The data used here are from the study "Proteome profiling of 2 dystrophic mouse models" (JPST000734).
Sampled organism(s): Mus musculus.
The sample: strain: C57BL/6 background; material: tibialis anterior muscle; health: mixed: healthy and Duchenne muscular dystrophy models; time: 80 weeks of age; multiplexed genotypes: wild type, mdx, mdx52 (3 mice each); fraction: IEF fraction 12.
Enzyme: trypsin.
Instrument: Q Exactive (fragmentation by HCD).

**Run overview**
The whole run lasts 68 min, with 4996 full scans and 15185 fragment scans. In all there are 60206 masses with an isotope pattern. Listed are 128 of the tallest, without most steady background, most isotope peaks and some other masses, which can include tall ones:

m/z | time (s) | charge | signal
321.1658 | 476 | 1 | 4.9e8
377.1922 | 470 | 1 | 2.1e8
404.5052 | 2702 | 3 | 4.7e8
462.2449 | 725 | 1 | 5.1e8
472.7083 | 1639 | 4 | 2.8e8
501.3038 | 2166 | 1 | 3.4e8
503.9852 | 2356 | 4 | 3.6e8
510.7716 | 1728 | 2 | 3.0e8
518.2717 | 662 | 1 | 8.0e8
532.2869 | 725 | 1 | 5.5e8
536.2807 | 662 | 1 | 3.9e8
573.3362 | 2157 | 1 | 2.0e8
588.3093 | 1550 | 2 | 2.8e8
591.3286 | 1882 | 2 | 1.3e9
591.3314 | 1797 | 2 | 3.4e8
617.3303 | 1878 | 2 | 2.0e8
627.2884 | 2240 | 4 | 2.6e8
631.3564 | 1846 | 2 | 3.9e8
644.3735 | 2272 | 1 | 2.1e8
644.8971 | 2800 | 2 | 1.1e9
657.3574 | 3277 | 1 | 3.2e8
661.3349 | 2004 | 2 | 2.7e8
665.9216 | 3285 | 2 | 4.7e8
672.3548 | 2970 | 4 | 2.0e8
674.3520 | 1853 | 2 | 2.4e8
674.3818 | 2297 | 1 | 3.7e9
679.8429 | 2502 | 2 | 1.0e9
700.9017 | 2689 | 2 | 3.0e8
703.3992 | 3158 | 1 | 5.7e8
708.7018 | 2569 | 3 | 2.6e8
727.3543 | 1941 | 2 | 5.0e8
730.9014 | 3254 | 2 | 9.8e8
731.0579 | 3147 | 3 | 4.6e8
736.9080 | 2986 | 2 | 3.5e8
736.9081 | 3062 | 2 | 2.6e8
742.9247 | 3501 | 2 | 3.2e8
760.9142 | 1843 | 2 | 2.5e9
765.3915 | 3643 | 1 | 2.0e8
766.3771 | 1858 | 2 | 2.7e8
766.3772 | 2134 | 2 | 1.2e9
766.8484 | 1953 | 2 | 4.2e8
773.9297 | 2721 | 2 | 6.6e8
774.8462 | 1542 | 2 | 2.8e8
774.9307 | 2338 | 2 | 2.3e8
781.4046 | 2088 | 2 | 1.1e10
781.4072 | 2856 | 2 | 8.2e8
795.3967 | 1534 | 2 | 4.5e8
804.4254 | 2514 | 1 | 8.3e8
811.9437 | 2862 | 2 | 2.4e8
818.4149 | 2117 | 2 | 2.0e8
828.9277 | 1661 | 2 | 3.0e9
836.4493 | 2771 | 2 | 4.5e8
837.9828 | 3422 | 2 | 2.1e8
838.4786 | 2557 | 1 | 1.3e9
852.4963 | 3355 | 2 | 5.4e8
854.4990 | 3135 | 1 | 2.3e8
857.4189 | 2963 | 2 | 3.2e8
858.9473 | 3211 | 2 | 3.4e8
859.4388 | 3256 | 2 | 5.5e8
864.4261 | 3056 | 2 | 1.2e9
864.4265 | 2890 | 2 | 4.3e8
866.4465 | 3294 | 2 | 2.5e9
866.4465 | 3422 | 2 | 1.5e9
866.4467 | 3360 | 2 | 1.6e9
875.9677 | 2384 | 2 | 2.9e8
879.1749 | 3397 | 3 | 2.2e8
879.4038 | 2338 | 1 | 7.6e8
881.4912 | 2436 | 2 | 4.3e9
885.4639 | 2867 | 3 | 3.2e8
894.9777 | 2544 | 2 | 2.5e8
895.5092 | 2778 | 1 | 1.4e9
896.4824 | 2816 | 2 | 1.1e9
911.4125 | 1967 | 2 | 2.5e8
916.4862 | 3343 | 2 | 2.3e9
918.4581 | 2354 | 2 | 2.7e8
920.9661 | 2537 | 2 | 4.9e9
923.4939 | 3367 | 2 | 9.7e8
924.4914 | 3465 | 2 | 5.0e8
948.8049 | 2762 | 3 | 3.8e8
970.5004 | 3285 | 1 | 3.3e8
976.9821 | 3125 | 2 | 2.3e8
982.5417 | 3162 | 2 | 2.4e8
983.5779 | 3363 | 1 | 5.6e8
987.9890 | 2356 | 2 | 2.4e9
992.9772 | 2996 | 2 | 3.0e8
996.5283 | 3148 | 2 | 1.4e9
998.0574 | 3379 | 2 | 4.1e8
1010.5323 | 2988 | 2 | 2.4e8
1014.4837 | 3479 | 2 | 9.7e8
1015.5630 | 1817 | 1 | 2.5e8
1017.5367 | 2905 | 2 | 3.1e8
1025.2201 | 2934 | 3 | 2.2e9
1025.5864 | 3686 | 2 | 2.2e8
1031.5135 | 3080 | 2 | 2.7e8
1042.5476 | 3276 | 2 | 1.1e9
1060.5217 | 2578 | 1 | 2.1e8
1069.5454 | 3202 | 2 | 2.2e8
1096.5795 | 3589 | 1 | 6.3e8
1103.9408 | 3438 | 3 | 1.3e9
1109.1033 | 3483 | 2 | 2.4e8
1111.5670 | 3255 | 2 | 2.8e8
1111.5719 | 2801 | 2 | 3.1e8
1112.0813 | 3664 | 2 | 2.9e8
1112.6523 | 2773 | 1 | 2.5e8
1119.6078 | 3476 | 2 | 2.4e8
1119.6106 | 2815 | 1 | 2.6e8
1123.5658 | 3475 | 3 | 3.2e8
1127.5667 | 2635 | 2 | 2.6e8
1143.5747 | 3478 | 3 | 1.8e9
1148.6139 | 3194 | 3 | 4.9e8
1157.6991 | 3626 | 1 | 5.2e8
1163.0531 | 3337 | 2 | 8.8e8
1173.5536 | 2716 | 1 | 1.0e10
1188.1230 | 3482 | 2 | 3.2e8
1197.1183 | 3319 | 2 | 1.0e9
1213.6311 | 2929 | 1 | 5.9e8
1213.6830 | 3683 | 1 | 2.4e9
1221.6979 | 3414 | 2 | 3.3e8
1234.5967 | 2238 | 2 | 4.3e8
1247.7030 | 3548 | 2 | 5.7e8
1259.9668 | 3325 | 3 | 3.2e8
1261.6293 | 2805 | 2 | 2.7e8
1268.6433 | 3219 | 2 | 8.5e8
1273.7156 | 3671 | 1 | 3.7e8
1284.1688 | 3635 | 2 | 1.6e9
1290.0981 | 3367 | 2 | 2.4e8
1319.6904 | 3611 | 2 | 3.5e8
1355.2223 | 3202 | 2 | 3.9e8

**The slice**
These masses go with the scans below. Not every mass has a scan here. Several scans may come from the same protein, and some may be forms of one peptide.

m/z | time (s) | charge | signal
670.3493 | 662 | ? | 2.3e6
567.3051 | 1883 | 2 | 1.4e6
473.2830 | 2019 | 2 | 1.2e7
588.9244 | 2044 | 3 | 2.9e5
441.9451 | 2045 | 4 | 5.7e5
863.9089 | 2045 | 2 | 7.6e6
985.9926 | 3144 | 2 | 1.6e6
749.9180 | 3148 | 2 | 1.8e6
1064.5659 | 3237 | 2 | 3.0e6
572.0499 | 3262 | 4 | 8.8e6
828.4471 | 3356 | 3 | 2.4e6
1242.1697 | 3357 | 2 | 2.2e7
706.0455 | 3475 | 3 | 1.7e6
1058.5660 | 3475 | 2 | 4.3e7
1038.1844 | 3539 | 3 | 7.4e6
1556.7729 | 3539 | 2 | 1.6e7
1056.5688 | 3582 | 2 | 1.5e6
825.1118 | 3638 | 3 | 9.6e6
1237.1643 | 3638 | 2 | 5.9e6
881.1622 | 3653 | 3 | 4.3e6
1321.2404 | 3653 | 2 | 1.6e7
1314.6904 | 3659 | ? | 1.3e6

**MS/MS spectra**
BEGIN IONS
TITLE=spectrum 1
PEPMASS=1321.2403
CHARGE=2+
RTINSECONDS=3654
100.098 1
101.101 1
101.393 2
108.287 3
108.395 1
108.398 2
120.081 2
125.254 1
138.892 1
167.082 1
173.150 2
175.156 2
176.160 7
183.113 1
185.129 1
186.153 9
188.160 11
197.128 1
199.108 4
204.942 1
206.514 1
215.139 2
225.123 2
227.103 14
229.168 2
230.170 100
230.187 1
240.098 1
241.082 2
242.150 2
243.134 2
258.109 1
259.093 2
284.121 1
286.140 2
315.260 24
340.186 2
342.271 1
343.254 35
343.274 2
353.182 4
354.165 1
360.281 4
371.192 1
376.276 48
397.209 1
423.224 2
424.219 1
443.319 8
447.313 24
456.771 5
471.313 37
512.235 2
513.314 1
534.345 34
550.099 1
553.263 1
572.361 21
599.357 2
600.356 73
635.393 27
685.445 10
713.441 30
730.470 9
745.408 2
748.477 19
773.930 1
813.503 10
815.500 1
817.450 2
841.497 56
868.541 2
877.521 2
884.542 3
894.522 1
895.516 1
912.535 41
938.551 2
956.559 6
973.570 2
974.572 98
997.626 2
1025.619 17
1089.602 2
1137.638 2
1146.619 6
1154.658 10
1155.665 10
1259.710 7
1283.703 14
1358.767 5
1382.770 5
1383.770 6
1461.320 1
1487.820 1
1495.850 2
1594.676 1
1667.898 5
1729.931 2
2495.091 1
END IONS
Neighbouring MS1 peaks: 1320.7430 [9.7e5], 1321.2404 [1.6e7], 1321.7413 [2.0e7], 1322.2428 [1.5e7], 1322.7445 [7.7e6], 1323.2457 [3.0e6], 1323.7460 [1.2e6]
Shortlist:
* [+229.1629]-LQELQALEEVLGDPELTSAK[+229.1629] (near certain, 99%)
From: Connector enhancer of kinase suppressor of Ras 1 (Cnksr1, A2A9K7)
Assignments: int(AL) (185.129); int(LT-H2O) (197.128); int(PE-CO) (199.108); int(LT) (215.139); int(EL-H2O) (225.123); int(PE) (227.103); whole tag (230.170); int(QE-H2O) (240.098); int(EE-H2O) (241.082); int(LQ) (242.150); int(EL) (243.134); int(QE) (258.109); int(EE) (259.093); int(LGD) (286.140); a(1) (315.260); int(PEL) (340.186); b(1) (343.254); int(QEL-H2O) (353.182); int(QEL) (371.192); y(1) (376.276); a(2) (443.319); y(2) (447.313); b(2) (471.313); y(3) (534.345); a(3) (572.361); b(3) (600.356); y(4) (635.393); a(4) (685.445); b(4) (713.441); y(5)-H2O (730.470); y(5) (748.477); a(5) (813.503); b(5) (841.497); y(6) (877.521); a(6) (884.542); b(6)-H2O (894.522); b(6)-NH3 (895.516); b(6) (912.535); y(7)-H2O (956.559); y(7) (974.572); a(7) (997.626); b(7) (1025.619); y(8) (1089.602); b(8)-NH3 (1137.638); y(9) (1146.619); b(8) (1154.658); b(8) isotope (1155.665); y(10) (1259.710); b(9) (1283.703); y(11) (1358.767); b(10) (1382.770); b(10) isotope (1383.770); y(12) (1487.820); b(11) (1495.850); b(13) (1667.898); y(14) (1729.931)

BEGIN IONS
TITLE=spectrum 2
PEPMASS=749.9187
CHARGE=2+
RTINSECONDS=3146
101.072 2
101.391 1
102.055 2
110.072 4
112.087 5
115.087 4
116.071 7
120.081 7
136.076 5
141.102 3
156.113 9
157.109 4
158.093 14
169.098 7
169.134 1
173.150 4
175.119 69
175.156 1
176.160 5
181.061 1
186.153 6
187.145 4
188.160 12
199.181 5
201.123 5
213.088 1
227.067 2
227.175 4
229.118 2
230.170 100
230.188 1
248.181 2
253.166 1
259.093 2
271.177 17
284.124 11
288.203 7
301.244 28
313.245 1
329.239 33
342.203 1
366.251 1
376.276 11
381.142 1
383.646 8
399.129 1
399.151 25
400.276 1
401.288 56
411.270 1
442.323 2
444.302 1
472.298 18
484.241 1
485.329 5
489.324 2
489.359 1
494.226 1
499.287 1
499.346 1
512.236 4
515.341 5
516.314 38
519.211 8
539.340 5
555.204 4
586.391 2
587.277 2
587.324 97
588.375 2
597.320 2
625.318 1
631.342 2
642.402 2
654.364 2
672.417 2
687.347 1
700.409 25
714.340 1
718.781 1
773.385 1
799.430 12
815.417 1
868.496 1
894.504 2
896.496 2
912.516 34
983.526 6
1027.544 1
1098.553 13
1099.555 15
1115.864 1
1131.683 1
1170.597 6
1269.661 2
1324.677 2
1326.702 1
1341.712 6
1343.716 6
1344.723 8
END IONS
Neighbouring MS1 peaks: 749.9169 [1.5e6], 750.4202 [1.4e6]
Shortlist:
* [+229.1629]-VE[+14.0157]DLPADDILR (very likely, 90%)
From: Dysferlin (Dysf, Q9ESD7)
Assignments: imm. R-NH3 (112.087); int(PA-CO) (141.102); y(1)-H2O (157.109); y(1)-NH3 (158.093); int(PA) (169.098); y(1) (175.119); int(IL-CO) (199.181); int(DL-CO) (201.123); int(IL) (227.175); int(DL) (229.118); whole tag (230.170); int(E[+14.0157]D) (259.093); y(2)-NH3 (271.177); int(PAD) (284.124); y(2) (288.203); a(1) (301.244); b(1) (329.239); int(DIL) (342.203); int(PADD) (399.151); y(3) (401.288); a(2) (444.302); b(2) (472.298); y(4)-NH3 (499.287); int(PADDI) (512.236); y(4) (516.314); b(3) (587.324); int(PADDIL) (625.318); y(5) (631.342); a(4) (672.417); b(4) (700.409); y(7) (799.430); b(6) (868.496); y(8)-H2O (894.504); y(8) (912.516); b(7) (983.526); y(9) (1027.544); b(8) (1098.553); b(8) isotope (1099.555); y(10) (1170.597)

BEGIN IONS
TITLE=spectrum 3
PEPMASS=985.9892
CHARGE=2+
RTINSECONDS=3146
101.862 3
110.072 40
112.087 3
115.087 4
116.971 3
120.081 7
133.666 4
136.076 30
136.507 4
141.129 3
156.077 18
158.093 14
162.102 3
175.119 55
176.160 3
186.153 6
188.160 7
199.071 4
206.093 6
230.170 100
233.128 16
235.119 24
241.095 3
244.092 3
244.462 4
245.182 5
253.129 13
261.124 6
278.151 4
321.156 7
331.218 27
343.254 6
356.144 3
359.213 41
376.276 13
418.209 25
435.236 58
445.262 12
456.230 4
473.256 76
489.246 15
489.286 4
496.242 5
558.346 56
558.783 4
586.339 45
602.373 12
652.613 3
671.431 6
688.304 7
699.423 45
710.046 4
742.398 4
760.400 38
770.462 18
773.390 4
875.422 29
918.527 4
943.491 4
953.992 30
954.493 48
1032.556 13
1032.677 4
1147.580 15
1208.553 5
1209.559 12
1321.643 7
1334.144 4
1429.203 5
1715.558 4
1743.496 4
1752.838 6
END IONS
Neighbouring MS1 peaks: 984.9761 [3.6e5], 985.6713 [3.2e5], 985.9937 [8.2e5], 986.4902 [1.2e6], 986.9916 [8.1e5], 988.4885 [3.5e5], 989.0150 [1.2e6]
Shortlist:
* [+229.1629]-ENIIAFDDM[+15.9949]IEPYR (near certain, 99%)
From: Solute carrier family 12 member 2 (Slc12a2, P55012)
Assignments: imm. R-NH3 (112.087); imm. F (120.081); imm. Y (136.076); y(1)-NH3 (158.093); y(1) (175.119); whole tag (230.170); int(PY-CO) (233.128); int(PY) (261.124); y(2)-NH3 (321.156); a(1) (331.218); b(1) (359.213); y(3)-NH3 (418.209); y(3) (435.236); a(2) (445.262); b(2)-NH3 (456.230); b(2) (473.256); a(3) (558.346); b(3) (586.339); a(4) (671.431); b(4) (699.423); y(6)-CH4SO (760.400); b(5) (770.462); y(7)-CH4SO (875.422); precursor-CH4SO 2+ (953.992); precursor-CH4SO 2+ isotope (954.493); b(7) (1032.556); b(8) (1147.580); y(10)-CH4SO (1208.553); y(11)-CH4SO (1321.643)

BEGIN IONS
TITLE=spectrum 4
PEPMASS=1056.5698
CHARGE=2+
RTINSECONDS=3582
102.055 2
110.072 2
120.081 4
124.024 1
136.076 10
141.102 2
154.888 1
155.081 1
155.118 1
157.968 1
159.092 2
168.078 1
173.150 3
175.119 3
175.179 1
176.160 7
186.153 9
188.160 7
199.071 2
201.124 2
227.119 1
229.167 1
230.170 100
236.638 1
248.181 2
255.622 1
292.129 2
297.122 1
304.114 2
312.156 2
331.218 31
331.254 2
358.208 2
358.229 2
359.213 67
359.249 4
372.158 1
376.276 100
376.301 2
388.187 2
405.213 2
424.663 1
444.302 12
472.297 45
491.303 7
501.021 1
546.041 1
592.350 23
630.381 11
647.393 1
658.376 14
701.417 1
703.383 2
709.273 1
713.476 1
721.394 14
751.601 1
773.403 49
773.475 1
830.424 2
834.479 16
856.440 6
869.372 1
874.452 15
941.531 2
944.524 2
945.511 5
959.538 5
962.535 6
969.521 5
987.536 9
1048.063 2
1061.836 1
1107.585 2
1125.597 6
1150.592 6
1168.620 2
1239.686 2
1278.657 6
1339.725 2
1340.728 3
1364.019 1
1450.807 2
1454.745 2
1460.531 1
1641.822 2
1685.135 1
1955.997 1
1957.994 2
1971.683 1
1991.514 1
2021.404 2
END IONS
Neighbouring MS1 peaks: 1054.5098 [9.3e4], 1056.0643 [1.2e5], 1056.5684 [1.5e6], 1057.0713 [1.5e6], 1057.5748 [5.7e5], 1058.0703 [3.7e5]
Shortlist:
* [+229.1629]-ELWDTLYQLETDK[+229.1629] (near certain, 99%)
From: Troponin T, fast skeletal muscle (Tnnt3, Q9QZ47)
Assignments: imm. E (102.055); imm. Y (136.076); imm. W (159.092); whole tag (230.170); int(YQ) (292.129); a(1) (331.218); b(1) (359.213); y(1)-NH3 (359.249); y(1) (376.276); int(LYQ) (405.213); a(2) (444.302); b(2) (472.297); y(2) (491.303); y(3) (592.350); a(3) (630.381); b(3) (658.376); y(4)-H2O (703.383); y(4) (721.394); b(4) (773.403); y(5) (834.479); b(5)-H2O (856.440); b(5) (874.452); y(6)-H2O (944.524); y(6)-NH3 (945.511); a(6) (959.538); y(6) (962.535); b(6)-H2O (969.521); b(6) (987.536); precursor-NH3 2+ (1048.063); y(7)-H2O (1107.585); y(7) (1125.597); b(7) (1150.592); b(8) (1278.657); y(9) (1339.725); y(9) isotope (1340.728); y(10) (1454.745)

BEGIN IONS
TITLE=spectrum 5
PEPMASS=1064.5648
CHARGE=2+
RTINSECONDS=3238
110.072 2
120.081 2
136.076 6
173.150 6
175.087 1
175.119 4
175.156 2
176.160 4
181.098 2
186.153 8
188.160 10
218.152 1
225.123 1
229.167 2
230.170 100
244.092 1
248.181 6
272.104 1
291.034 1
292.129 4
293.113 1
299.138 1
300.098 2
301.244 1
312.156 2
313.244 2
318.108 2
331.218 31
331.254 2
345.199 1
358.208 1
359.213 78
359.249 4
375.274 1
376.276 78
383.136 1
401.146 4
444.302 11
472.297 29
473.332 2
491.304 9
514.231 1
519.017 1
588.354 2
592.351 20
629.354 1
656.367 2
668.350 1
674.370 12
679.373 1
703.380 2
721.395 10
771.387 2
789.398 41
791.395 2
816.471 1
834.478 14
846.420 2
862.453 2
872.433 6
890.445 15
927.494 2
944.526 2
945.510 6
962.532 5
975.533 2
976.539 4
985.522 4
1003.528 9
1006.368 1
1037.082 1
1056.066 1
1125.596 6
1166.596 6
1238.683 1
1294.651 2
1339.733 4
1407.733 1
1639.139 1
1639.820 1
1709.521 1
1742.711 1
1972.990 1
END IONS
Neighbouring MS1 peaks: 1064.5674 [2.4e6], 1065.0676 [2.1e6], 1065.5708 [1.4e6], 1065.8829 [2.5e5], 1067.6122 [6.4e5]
Compared with scan 4, the neutral mass is about 15.99 Da heavier. Recurring here: that scan's y(1), y(2), y(3), y(4), y(5), y(6), y(7) and y(9). Shifted by that mass: scan 4's b(3) to 674.370, b(4) to 789.398, b(5) to 890.445, b(6) to 1003.528, b(7) to 1166.596.
Shortlist:
* [+229.1629]-ELW[+15.9949]DTLYQLETDK[+229.1629] (very likely, 90%)
From: Troponin T, fast skeletal muscle (Tnnt3, Q9QZ47)
Assignments: imm. Y (136.076); whole tag (230.170); int(YQ) (292.129); int(W[+15.9949]D) (318.108); a(1) (331.218); b(1) (359.213); y(1)-NH3 (359.249); y(1) (376.276); a(2) (444.302); b(2) (472.297); y(2) (491.304); y(3) (592.351); b(3)-H2O (656.367); b(3) (674.370); y(4)-H2O (703.380); y(4) (721.395); b(4)-H2O (771.387); b(4) (789.398); y(5)-H2O (816.471); y(5) (834.478); a(5) (862.453); b(5)-H2O (872.433); b(5) (890.445); y(6)-H2O (944.526); y(6)-NH3 (945.510); y(6) (962.532); a(6) (975.533); b(6)-H2O (985.522); b(6) (1003.528); y(7) (1125.596); b(7) (1166.596); y(8) (1238.683); b(8) (1294.651); y(9) (1339.733); b(9) (1407.733); y(11)-NH3 (1639.820)

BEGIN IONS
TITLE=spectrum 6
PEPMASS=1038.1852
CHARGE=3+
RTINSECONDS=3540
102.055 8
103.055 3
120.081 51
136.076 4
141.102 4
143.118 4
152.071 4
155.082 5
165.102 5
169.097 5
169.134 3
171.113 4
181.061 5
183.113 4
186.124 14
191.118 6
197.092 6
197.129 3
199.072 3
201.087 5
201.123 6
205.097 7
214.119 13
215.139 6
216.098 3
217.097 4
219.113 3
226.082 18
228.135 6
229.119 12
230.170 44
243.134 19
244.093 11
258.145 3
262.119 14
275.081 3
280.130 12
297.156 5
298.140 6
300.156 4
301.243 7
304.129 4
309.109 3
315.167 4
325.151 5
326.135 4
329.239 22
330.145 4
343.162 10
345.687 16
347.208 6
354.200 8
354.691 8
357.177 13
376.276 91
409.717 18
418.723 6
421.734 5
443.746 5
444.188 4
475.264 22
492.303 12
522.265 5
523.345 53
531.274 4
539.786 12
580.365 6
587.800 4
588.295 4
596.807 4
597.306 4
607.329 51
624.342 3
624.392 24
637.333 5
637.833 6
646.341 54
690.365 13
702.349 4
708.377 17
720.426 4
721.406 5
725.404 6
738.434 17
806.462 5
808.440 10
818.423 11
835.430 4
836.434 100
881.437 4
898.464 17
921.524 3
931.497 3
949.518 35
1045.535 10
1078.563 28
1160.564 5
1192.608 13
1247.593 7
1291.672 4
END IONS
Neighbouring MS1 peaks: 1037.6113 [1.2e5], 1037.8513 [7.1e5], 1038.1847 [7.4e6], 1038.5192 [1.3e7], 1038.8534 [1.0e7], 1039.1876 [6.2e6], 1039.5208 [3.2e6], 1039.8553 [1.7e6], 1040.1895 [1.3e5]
Shortlist:
* [+229.1629]-VYDTQLENVEAFGGLSDFC[+57.0215]NTFK[+229.1629] (near certain, 99%)
From: Dysferlin (Dysf, Q9ESD7)
Assignments: imm. E (102.055); imm. F (120.081); imm. Y (136.076); int(GL-CO) (143.118); int(GL) (171.113); int(LS-H2O) (183.113); int(NV-CO) (186.124); int(AF-CO) (191.118); int(EA) (201.087); int(LS) (201.123); int(FG) (205.097); int(NV) (214.119); int(LE-CO) (215.139); int(NT) (216.098); int(AF) (219.113); int(EN-H2O) (226.082); int(GGL) (228.135); int(VE) (229.119); whole tag (230.170); int(LE) (243.134); int(EN) (244.093); int(GLS) (258.145); int(FGG) (262.119); int(C[+57.0215]N) (275.081); int(VEA) (300.156); a(1) (301.243); int(GGLS) (315.167); int(ENV-H2O) (325.151); b(1) (329.239); int(ENV) (343.162); int(LEN) (357.177); y(1) (376.276); b(2) (492.303); y(2) (523.345); b(3) (607.329); y(3) (624.392); b(4)-H2O (690.365); b(4) (708.377); y(4)-H2O (720.426); y(4)-NH3 (721.406); y(4) (738.434); a(5) (808.440); b(5)-H2O (818.423); b(5) (836.434); y(5)-NH3 (881.437); y(5) (898.464); a(6) (921.524); b(6) (949.518); y(6) (1045.535); b(7) (1078.563); y(7) (1160.564); b(8) (1192.608); y(8) (1247.593); b(9) (1291.672)

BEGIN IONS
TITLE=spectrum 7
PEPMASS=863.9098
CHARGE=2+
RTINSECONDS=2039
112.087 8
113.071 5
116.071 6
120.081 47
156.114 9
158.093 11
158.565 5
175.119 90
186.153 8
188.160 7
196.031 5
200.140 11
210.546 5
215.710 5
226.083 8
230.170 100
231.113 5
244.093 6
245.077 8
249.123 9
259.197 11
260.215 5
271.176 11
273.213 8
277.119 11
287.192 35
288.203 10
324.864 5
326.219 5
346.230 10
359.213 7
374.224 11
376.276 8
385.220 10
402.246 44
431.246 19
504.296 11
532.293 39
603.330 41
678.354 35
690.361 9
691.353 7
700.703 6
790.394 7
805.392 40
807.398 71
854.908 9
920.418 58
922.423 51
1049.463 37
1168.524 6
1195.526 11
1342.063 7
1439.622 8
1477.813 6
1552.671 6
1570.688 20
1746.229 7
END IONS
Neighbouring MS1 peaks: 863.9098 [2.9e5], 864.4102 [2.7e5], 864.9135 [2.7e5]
Shortlist:
* [+229.1629]-GSGTASDDEFENLR (near certain, 99%)
From: E3 ubiquitin-protein ligase HUWE1 (Huwe1, Q7TMY8)
Assignments: imm. R-NH3 (112.087); imm. F (120.081); y(1)-NH3 (158.093); y(1) (175.119); int(EN-H2O) (226.083); whole tag (230.170); int(EN) (244.093); int(DE) (245.077); int(EF-CO) (249.123); a(1) (259.197); y(2)-NH3 (271.176); int(EF) (277.119); b(1) (287.192); y(2) (288.203); a(2) (346.230); b(2) (374.224); y(3)-NH3 (385.220); y(3) (402.246); b(3) (431.246); a(4) (504.296); b(4) (532.293); b(5) (603.330); y(5) (678.354); b(6) (690.361); b(7) (805.392); y(6) (807.398); precursor-H2O 2+ (854.908); b(8) (920.418); y(7) (922.423); b(9) (1049.463); y(10) (1195.526); b(12) (1439.622)

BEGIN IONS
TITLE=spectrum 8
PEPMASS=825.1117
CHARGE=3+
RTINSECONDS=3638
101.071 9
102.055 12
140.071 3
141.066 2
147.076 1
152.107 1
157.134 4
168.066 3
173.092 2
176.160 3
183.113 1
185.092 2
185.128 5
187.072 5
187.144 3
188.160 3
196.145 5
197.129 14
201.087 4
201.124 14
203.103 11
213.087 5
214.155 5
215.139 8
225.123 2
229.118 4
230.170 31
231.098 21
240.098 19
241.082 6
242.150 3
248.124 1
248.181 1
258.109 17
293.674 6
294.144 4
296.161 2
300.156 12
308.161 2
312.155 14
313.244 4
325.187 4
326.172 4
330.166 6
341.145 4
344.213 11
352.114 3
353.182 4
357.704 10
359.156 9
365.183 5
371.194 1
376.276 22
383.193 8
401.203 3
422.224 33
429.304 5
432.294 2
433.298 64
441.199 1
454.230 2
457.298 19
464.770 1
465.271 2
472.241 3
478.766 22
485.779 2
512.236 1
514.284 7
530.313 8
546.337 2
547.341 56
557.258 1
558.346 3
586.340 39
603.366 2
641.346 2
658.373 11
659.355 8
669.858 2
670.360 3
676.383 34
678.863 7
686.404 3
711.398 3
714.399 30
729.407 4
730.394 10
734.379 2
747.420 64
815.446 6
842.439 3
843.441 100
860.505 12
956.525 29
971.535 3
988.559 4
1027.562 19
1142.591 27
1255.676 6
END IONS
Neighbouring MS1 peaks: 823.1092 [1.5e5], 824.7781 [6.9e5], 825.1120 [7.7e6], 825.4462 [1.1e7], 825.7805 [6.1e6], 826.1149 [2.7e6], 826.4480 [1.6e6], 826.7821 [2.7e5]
Shortlist:
* [+229.1629]-NLEQEIADLTEQIAENGK[+229.1629] (near certain, 99%)
From: Myosin-3 (Myh3, P13541)
Assignments: imm. Q (101.071); imm. E (102.055); int(IA-CO) (157.134); int(AE-CO) (173.092); int(IA) (185.128); int(AD) (187.072); int(LT-CO) (187.144); int(LT-H2O) (197.129); int(AE) (201.087); int(DL-CO) (201.124); int(TE-CO) (203.103); int(TE-H2O) (213.087); int(QI-CO) (214.155); int(LT) (215.139); int(DL) (229.118); whole tag (230.170); int(TE) (231.098); int(EQ-H2O) (240.098); int(QI) (242.150); int(EQ) (258.109); int(IAD) (300.156); int(DLT-H2O) (312.155); int(DLT) (330.166); int(TEQ-H2O) (341.145); b(1) (344.213); int(LEQ-H2O) (353.182); int(TEQ) (359.156); int(LEQ) (371.194); y(1) (376.276); int(ADLT) (401.203); a(2) (429.304); y(2) (433.298); b(2) (457.298); int(LTEQ) (472.241); y(7)-H2O 2+ (485.779); y(3)-NH3 (530.313); y(3) (547.341); a(3) (558.346); b(3) (586.340); y(4)-H2O (658.373); y(4)-NH3 (659.355); y(4) (676.383); a(4) (686.404); b(4) (714.399); y(5)-H2O (729.407); y(5)-NH3 (730.394); y(5) (747.420); a(5) (815.446); b(5) (843.441); y(6) (860.505); b(6) (956.525); y(7)-NH3 (971.535); y(7) (988.559); b(7) (1027.562); b(8) (1142.591); b(9) (1255.676)

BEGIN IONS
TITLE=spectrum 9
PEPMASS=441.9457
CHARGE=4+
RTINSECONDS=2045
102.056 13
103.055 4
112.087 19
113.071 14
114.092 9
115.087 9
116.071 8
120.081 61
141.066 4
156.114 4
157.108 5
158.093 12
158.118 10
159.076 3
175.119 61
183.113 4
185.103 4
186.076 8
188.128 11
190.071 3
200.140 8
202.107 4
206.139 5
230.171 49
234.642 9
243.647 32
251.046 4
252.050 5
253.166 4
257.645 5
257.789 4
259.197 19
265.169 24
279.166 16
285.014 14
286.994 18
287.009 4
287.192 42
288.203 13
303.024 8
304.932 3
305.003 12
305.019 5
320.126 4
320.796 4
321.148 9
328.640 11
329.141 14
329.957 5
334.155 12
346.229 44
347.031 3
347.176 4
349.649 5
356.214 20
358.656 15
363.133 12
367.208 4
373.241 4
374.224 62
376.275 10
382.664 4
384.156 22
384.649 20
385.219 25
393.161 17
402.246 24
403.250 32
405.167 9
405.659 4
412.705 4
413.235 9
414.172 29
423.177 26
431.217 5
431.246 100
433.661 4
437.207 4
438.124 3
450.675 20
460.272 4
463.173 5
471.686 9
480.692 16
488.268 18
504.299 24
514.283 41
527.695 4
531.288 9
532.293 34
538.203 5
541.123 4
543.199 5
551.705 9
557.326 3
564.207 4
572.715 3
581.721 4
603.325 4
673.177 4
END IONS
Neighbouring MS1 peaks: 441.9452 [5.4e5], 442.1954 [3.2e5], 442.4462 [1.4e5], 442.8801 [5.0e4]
Compared with scan 7, the neutral mass is about 37.95 Da heavier. Recurring here: scan 7's b(1), b(2), b(3), b(4), b(5), y(1), y(2) and y(3).
Shortlist:
* [+229.1629]-GSGTASDDEFENLR + a calcium ion in place of two protons (+37.947 Da) (site open) (very likely, 90%)
From: E3 ubiquitin-protein ligase HUWE1 (Huwe1, Q7TMY8)
Assignments: imm. E (102.056); imm. R-NH3 (112.087); imm. F (120.081); int(GT-H2O) (141.066); y(1)-H2O (157.108); y(1)-NH3 (158.093); int(GT) (159.076); y(1) (175.119); whole tag (230.171); a(1) (259.197); b(1) (287.192); y(2) (288.203); a(2) (346.229); b(2)-H2O (356.214); b(2) (374.224); y(3)-NH3 (385.219); y(3) (402.246); a(3) (403.250); b(3)-H2O (413.235); y(6)-H2O 2+ (414.172); y(6) 2+ (423.177); b(3) (431.246); y(7)-H2O 2+ (471.686); y(7) 2+ (480.692); a(4) (504.299); b(4)-H2O (514.283); y(4) (531.288); b(4) (532.293); y(8) 2+ (538.203); y(9)-H2O 2+ (572.715); y(9) 2+ (581.721); b(5) (603.325)

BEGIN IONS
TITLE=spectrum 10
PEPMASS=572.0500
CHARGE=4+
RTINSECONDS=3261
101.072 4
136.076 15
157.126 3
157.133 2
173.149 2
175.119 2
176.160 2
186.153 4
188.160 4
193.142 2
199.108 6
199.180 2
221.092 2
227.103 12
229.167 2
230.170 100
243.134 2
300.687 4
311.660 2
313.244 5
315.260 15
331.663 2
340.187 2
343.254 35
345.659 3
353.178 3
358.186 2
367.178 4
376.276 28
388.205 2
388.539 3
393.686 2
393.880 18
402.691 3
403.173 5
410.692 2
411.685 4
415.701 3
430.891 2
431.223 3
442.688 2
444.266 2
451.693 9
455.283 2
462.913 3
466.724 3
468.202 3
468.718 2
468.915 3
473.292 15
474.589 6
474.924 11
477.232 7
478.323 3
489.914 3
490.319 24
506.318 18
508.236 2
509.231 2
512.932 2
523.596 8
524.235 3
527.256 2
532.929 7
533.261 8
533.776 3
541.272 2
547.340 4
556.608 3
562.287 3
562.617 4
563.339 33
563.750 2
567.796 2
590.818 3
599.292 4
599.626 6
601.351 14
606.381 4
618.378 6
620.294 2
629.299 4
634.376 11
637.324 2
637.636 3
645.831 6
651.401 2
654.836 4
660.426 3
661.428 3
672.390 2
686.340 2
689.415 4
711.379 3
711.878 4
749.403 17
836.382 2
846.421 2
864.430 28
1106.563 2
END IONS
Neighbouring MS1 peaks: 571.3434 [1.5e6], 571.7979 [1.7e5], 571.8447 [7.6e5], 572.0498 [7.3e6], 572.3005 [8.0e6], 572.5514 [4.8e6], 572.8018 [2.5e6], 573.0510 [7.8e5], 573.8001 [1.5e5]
Shortlist:
* [+229.1629]-IYGADDIELLPEAQNK[+229.1629] plus a calcium ion in place of two protons (+37.947 Da), site not determined (very likely, 90%)
From: C-1-tetrahydrofolate synthase, cytoplasmic (Mthfd1, Q922D8)
Assignments: imm. Q (101.072); imm. Y (136.076); int(YG) (221.092); whole tag (230.170); int(IE) (243.134); a(1) (315.260); b(1) (343.254); y(1) (376.276); y(6)-NH3 2+ (468.718); y(2)-NH3 (473.292); y(6) 2+ (477.232); a(2) (478.323); y(2) (490.319); b(2) (506.318); y(7) 2+ (533.776); b(3) (563.339); precursor-NH3 4+ (567.796); y(3)-NH3 (601.351); a(4) (606.381); y(3) (618.378); b(4) (634.376); y(9)-H2O 2+ (645.831); y(9) 2+ (654.836); y(4)-NH3 (672.390); y(4) (689.415); y(10) 2+ (711.379); y(10) 2+ isotope (711.878); b(5) (749.403); b(6)-H2O (846.421); b(6) (864.430); b(8) (1106.563)

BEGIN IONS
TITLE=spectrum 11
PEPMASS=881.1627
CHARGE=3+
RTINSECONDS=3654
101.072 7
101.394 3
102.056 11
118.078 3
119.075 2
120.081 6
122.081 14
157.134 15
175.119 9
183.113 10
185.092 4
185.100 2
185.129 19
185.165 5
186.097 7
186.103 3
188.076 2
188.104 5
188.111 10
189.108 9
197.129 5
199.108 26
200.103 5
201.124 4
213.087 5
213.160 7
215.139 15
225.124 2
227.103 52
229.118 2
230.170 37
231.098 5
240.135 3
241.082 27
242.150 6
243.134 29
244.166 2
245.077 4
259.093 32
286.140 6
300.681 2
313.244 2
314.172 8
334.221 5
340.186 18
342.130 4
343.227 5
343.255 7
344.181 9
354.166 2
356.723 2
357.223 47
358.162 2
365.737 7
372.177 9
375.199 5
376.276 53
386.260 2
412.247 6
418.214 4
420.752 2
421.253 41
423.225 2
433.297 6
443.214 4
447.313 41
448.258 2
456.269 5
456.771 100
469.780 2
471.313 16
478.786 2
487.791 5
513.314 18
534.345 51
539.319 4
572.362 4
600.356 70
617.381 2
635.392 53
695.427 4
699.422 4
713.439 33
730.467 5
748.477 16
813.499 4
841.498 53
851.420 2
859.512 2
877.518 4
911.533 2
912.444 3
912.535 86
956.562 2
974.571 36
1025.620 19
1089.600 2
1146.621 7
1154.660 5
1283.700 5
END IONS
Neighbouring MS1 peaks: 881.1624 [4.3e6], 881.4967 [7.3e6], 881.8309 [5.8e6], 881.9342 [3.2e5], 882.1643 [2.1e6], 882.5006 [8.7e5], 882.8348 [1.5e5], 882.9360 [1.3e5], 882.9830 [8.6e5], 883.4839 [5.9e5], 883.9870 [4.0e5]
Same neutral mass as scan 1, at another charge and at about the same time. Shared peaks include scan 1's y(2), y(3), y(4), y(5), y(6), y(7), y(8) and y(9).
Shortlist:
* [+229.1629]-LQELQALEEVLGDPELTSAK[+229.1629] (near certain, 99%)
From: Connector enhancer of kinase suppressor of Ras 1 (Cnksr1, A2A9K7)
Assignments: imm. Q (101.072); imm. E (102.056); int(AL-CO) (157.134); int(DP-CO) (185.092); int(AL) (185.129); int(VL-CO) (185.165); int(LT-H2O) (197.129); int(PE-CO) (199.108); int(QA) (200.103); int(EV-CO) (201.124); int(DP) (213.087); int(VL) (213.160); int(LT) (215.139); int(EL-H2O) (225.124); int(PE) (227.103); int(EV) (229.118); whole tag (230.170); int(EE-CO) (231.098); int(EE-H2O) (241.082); int(LQ) (242.150); int(EL) (243.134); int(EE) (259.093); int(LGD) (286.140); int(ALE) (314.172); int(PEL) (340.186); int(DPE) (342.130); b(1) (343.255); int(ELT) (344.181); int(LEE-H2O) (354.166); int(EEV) (358.162); y(5)-H2O 2+ (365.737); int(LEE) (372.177); y(1) (376.276); int(ALEE) (443.214); y(2) (447.313); b(2) (471.313); y(7)-H2O 2+ (478.786); y(7) 2+ (487.791); y(3) (534.345); a(3) (572.362); b(3) (600.356); y(4)-H2O (617.381); y(4) (635.392); b(4)-H2O (695.427); b(4) (713.439); y(5)-H2O (730.467); y(5) (748.477); a(5) (813.499); b(5) (841.498); y(6)-H2O (859.512); y(6) (877.518); b(6) (912.535); y(7)-H2O (956.562); y(7) (974.571); b(7) (1025.620); y(8) (1089.600); y(9) (1146.621); b(8) (1154.660); b(9) (1283.700)

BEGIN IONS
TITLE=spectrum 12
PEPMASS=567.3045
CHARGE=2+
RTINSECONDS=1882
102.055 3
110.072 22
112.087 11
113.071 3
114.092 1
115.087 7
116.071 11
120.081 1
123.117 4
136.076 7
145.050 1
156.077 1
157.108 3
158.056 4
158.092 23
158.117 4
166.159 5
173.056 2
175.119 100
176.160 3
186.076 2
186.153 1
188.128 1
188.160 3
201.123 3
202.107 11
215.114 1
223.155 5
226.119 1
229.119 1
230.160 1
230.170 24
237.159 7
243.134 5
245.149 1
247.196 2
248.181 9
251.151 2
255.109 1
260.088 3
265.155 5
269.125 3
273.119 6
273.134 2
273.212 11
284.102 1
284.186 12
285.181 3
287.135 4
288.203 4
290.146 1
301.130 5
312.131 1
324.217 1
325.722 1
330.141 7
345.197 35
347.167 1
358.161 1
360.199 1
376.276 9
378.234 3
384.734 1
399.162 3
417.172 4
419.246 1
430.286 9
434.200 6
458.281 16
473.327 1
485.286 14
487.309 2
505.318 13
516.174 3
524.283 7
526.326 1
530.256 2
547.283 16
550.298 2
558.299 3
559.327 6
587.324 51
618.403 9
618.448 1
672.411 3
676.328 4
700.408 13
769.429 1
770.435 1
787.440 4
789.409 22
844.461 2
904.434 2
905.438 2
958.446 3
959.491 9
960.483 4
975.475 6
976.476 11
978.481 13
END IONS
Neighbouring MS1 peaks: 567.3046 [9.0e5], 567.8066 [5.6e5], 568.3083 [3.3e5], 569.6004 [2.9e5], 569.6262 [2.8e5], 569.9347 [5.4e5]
Shortlist:
* [+229.1629]-DLELSGDR (near certain, 99%)
From: Homocysteine-responsive endoplasmic reticulum-resident ubiquitin-like domain member 1 protein (Herpud1, Q9JJK5)
Assignments: imm. E (102.055); imm. R-NH3 (112.087); y(1)-H2O (157.108); y(1)-NH3 (158.092); int(GD) (173.056); y(1) (175.119); int(LS) (201.123); whole tag (230.170); int(LE) (243.134); int(SGD) (260.088); y(2)-NH3 (273.119); y(2) (290.146); y(3)-NH3 (330.141); b(1) (345.197); y(3) (347.167); y(4)-NH3 (417.172); a(2) (430.286); y(4) (434.200); b(2) (458.281); y(5)-NH3 (530.256); y(5) (547.283); precursor-H2O 2+ (558.299); a(3) (559.327); b(3) (587.324); a(4) (672.411); y(6) (676.328); b(4) (700.408); b(5)-H2O (769.429); b(5) (787.440); y(7) (789.409); b(6) (844.461); b(7) (959.491)

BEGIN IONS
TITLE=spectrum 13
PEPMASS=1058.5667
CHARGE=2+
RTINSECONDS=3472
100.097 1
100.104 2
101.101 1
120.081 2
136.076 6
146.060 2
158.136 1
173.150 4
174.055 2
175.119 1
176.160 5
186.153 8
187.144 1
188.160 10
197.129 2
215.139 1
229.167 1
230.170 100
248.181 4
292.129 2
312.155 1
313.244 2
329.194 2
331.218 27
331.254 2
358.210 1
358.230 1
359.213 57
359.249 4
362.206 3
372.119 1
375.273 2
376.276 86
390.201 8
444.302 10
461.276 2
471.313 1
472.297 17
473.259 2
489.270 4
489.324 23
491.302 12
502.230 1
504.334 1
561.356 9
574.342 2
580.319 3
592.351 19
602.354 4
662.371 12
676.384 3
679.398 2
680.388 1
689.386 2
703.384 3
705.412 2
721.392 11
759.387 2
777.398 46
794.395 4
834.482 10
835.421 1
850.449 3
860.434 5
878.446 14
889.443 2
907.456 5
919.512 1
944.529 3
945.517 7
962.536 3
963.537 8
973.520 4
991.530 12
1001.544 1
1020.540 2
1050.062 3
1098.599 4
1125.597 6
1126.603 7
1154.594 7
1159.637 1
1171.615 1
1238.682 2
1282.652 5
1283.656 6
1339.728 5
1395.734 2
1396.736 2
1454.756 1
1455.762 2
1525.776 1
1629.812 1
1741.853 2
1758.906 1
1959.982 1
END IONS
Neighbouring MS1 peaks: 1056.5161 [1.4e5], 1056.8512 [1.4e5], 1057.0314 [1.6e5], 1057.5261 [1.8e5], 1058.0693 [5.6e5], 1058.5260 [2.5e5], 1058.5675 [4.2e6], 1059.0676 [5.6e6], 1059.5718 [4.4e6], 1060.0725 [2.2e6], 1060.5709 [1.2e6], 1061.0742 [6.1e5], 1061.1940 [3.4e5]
Relative to scan 4, this peptide measures about 3.99 Da heavier. The peaks in common include that scan's y(2), y(3), y(4), y(5), y(6), y(7), y(9) and y(10). Moved by the same mass: scan 4's b(3) to 662.371, b(4) to 777.398, b(5) to 878.446, b(6) to 991.530, b(7) to 1154.594.
Shortlist:
* [+229.1629]-ELW[+3.9949]DTLYQLETDK[+229.1629] (very likely, 90%)
From: Troponin T, fast skeletal muscle (Tnnt3, Q9QZ47)
Assignments: imm. Y (136.076); int(TL-CO) (187.144); int(TL-H2O) (197.129); int(TL) (215.139); whole tag (230.170); int(YQ) (292.129); a(1) (331.218); b(1) (359.213); y(1)-NH3 (359.249); y(1) (376.276); a(2) (444.302); b(2) (472.297); y(6)-NH3 2+ (473.259); y(2) (491.302); y(3)-H2O (574.342); y(3) (592.351); b(3) (662.371); y(4)-H2O (703.384); y(4) (721.392); b(4)-H2O (759.387); b(4) (777.398); y(5) (834.482); a(5) (850.449); b(5)-H2O (860.434); b(5) (878.446); y(6)-H2O (944.529); y(6)-NH3 (945.517); y(6) (962.536); a(6) (963.537); b(6)-H2O (973.520); b(6) (991.530); y(7) (1125.597); a(7) (1126.603); b(7) (1154.594); y(8) (1238.682); b(8) (1282.652); b(8) isotope (1283.656); y(9) (1339.728); b(9) (1395.734); b(9) isotope (1396.736); y(10) (1454.756); y(10) isotope (1455.762)

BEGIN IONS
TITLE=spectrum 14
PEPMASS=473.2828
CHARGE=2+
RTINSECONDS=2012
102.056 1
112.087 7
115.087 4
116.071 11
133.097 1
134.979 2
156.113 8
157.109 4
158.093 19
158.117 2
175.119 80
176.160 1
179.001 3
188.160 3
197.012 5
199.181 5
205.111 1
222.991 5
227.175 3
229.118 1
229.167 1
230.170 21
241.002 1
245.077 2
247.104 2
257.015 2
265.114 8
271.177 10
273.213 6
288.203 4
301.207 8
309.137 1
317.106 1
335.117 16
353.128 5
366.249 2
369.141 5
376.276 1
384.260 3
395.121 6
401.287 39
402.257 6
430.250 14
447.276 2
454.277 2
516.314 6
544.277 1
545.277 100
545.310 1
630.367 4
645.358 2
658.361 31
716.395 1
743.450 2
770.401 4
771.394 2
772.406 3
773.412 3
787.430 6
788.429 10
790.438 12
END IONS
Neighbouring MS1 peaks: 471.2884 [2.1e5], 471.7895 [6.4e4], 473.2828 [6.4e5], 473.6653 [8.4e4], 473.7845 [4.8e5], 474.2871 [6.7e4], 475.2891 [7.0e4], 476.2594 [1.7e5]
Shortlist: not identified

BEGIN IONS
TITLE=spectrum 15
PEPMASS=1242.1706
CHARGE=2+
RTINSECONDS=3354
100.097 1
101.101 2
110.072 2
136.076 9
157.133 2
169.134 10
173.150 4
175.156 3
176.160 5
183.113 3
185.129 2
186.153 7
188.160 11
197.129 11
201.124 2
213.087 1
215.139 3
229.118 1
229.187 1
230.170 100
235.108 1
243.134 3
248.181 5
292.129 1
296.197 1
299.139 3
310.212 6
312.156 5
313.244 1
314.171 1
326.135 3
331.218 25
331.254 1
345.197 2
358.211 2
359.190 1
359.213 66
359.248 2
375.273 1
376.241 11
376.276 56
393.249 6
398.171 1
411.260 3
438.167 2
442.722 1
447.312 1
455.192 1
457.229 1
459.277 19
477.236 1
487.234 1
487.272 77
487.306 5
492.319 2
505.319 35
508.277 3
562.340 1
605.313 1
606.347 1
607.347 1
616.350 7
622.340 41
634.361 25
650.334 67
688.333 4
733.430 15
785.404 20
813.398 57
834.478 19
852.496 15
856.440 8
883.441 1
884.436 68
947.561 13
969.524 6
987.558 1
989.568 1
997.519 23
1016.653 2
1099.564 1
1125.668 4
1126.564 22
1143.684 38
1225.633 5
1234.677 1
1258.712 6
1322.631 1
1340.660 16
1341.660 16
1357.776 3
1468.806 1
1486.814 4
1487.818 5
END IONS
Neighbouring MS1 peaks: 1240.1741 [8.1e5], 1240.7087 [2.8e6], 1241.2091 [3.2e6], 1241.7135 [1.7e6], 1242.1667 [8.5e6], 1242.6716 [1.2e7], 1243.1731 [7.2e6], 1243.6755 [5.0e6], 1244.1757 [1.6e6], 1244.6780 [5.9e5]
Shortlist:
* [+229.1629]-EQYYAIEVDPVLTVEEK[+229.1629] (near certain, 99%)
From: Cytosolic 5'-nucleotidase 3A (Nt5c3a, Q9D020)
Assignments: imm. Y (136.076); int(AI-CO) (157.133); int(PV-CO) (169.134); int(TV-H2O) (183.113); int(AI) (185.129); int(PV) (197.129); int(TV) (201.124); int(DP) (213.087); int(LT) (215.139); int(EV) (229.118); whole tag (230.170); int(YA) (235.108); int(IE) (243.134); int(QY) (292.129); int(PVL) (310.212); int(VDP) (312.156); int(AIE) (314.171); a(1) (331.218); b(1) (359.213); y(1)-NH3 (359.248); y(1) (376.276); int(YYA) (398.171); int(PVLT) (411.260); int(QYY) (455.192); int(IEVD) (457.229); a(2) (459.277); int(YAIE) (477.236); b(2) (487.272); y(2)-H2O (487.306); y(2) (505.319); y(3)-H2O (616.350); a(3) (622.340); y(3) (634.361); b(3) (650.334); y(4) (733.430); a(4) (785.404); b(4) (813.398); y(5) (834.478); a(5) (856.440); b(5) (884.436); y(6) (947.561); a(6) (969.524); b(6) (997.519); y(8)-H2O (1125.668); b(7) (1126.564); y(8) (1143.684); b(8) (1225.633); y(9) (1258.712); b(9) (1340.660); b(9) isotope (1341.660); y(10) (1357.776); y(11)-H2O (1468.806); y(11) (1486.814); y(11) isotope (1487.818)

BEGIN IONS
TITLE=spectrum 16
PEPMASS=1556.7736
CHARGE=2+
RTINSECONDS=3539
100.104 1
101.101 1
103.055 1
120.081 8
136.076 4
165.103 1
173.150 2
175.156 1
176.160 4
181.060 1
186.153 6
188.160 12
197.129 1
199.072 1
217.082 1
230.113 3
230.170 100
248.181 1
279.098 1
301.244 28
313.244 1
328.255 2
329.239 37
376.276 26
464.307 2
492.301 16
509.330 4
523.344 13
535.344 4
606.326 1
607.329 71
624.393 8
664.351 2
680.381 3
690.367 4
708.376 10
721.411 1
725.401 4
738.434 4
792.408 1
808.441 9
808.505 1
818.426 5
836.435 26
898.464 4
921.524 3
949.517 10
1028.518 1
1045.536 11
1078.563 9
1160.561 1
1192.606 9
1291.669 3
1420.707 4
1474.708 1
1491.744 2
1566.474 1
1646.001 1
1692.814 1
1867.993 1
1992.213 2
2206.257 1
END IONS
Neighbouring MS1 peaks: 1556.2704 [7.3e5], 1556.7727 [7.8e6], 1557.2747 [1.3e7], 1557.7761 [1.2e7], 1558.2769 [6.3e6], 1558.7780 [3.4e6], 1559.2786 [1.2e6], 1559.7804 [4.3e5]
The same neutral mass as scan 6, in a different charge state and at about the same time. Recurring here: scan 6's b(9), y(1), y(2), y(3), y(4), y(5), y(6) and y(7).
Shortlist:
* [+229.1629]-VYDTQLENVEAFGGLSDFC[+57.0215]NTFK[+229.1629] (near certain, 99%)
From: Dysferlin (Dysf, Q9ESD7)
Assignments: imm. F (120.081); imm. Y (136.076); int(DT-H2O) (199.072); int(DT) (217.082); int(TQ) (230.113); whole tag (230.170); int(YD) (279.098); a(1) (301.244); b(1) (329.239); y(1) (376.276); a(2) (464.307); b(2) (492.301); y(2) (523.344); b(3) (607.329); y(3) (624.393); a(4) (680.381); b(4)-H2O (690.367); b(4) (708.376); y(4)-NH3 (721.411); y(4) (738.434); a(5) (808.441); b(5)-H2O (818.426); b(5) (836.435); y(5) (898.464); a(6) (921.524); b(6) (949.517); y(6) (1045.536); b(7) (1078.563); y(7) (1160.561); b(8) (1192.606); b(9) (1291.669); b(10) (1420.707); y(11) (1474.708); b(11) (1491.744); y(13) (1692.814)

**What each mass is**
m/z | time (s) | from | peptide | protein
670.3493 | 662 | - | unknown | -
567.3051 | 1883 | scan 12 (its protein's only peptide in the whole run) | [+229.1629]-DLELSGDR | Herpud1 (rests on one peptide)
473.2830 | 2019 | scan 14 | unknown | -
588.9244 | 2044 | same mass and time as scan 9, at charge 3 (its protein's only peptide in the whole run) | [+229.1629]-GSGTASDDEFENLR, carrying a calcium ion in place of two protons (+37.947 Da) at an undetermined site | Huwe1 (rests on one peptide)
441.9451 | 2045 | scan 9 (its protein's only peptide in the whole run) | [+229.1629]-GSGTASDDEFENLR + a calcium ion in place of two protons (+37.947 Da) (site open) | Huwe1 (rests on one peptide)
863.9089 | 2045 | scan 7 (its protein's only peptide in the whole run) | [+229.1629]-GSGTASDDEFENLR | Huwe1 (rests on one peptide)
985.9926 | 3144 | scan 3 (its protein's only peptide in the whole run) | [+229.1629]-ENIIAFDDM[+15.9949]IEPYR | Slc12a2 (rests on one peptide)
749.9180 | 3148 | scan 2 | [+229.1629]-VE[+14.0157]DLPADDILR | Dysf
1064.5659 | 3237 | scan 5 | [+229.1629]-ELW[+15.9949]DTLYQLETDK[+229.1629] | Tnnt3
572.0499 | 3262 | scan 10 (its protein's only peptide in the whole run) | [+229.1629]-IYGADDIELLPEAQNK[+229.1629] with a calcium ion in place of two protons (+37.947 Da) (unlocalised) | Mthfd1 (rests on one peptide)
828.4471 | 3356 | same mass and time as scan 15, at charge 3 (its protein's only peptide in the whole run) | [+229.1629]-EQYYAIEVDPVLTVEEK[+229.1629] | Nt5c3a (rests on one peptide)
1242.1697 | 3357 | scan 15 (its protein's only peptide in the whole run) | [+229.1629]-EQYYAIEVDPVLTVEEK[+229.1629] | Nt5c3a (rests on one peptide)
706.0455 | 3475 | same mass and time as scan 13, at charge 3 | [+229.1629]-ELW[+3.9949]DTLYQLETDK[+229.1629] | Tnnt3
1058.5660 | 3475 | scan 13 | [+229.1629]-ELW[+3.9949]DTLYQLETDK[+229.1629] | Tnnt3
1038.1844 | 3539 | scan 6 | [+229.1629]-VYDTQLENVEAFGGLSDFC[+57.0215]NTFK[+229.1629] | Dysf
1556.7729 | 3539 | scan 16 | [+229.1629]-VYDTQLENVEAFGGLSDFC[+57.0215]NTFK[+229.1629] | Dysf
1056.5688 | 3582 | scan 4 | [+229.1629]-ELWDTLYQLETDK[+229.1629] | Tnnt3
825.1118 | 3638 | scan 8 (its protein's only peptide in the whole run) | [+229.1629]-NLEQEIADLTEQIAENGK[+229.1629] | Myh3 (rests on one peptide)
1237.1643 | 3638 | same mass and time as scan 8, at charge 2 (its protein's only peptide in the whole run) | [+229.1629]-NLEQEIADLTEQIAENGK[+229.1629] | Myh3 (rests on one peptide)
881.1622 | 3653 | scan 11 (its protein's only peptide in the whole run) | [+229.1629]-LQELQALEEVLGDPELTSAK[+229.1629] | Cnksr1 (rests on one peptide)
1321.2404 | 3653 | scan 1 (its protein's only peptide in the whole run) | [+229.1629]-LQELQALEEVLGDPELTSAK[+229.1629] | Cnksr1 (rests on one peptide)
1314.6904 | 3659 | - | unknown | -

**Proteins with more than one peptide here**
- Scans 2, 6 and 16: 2 peptides of Dysferlin (Dysf, Q9ESD7). These scans cover residues 574-584 and 1514-1536 of its 2090 residues.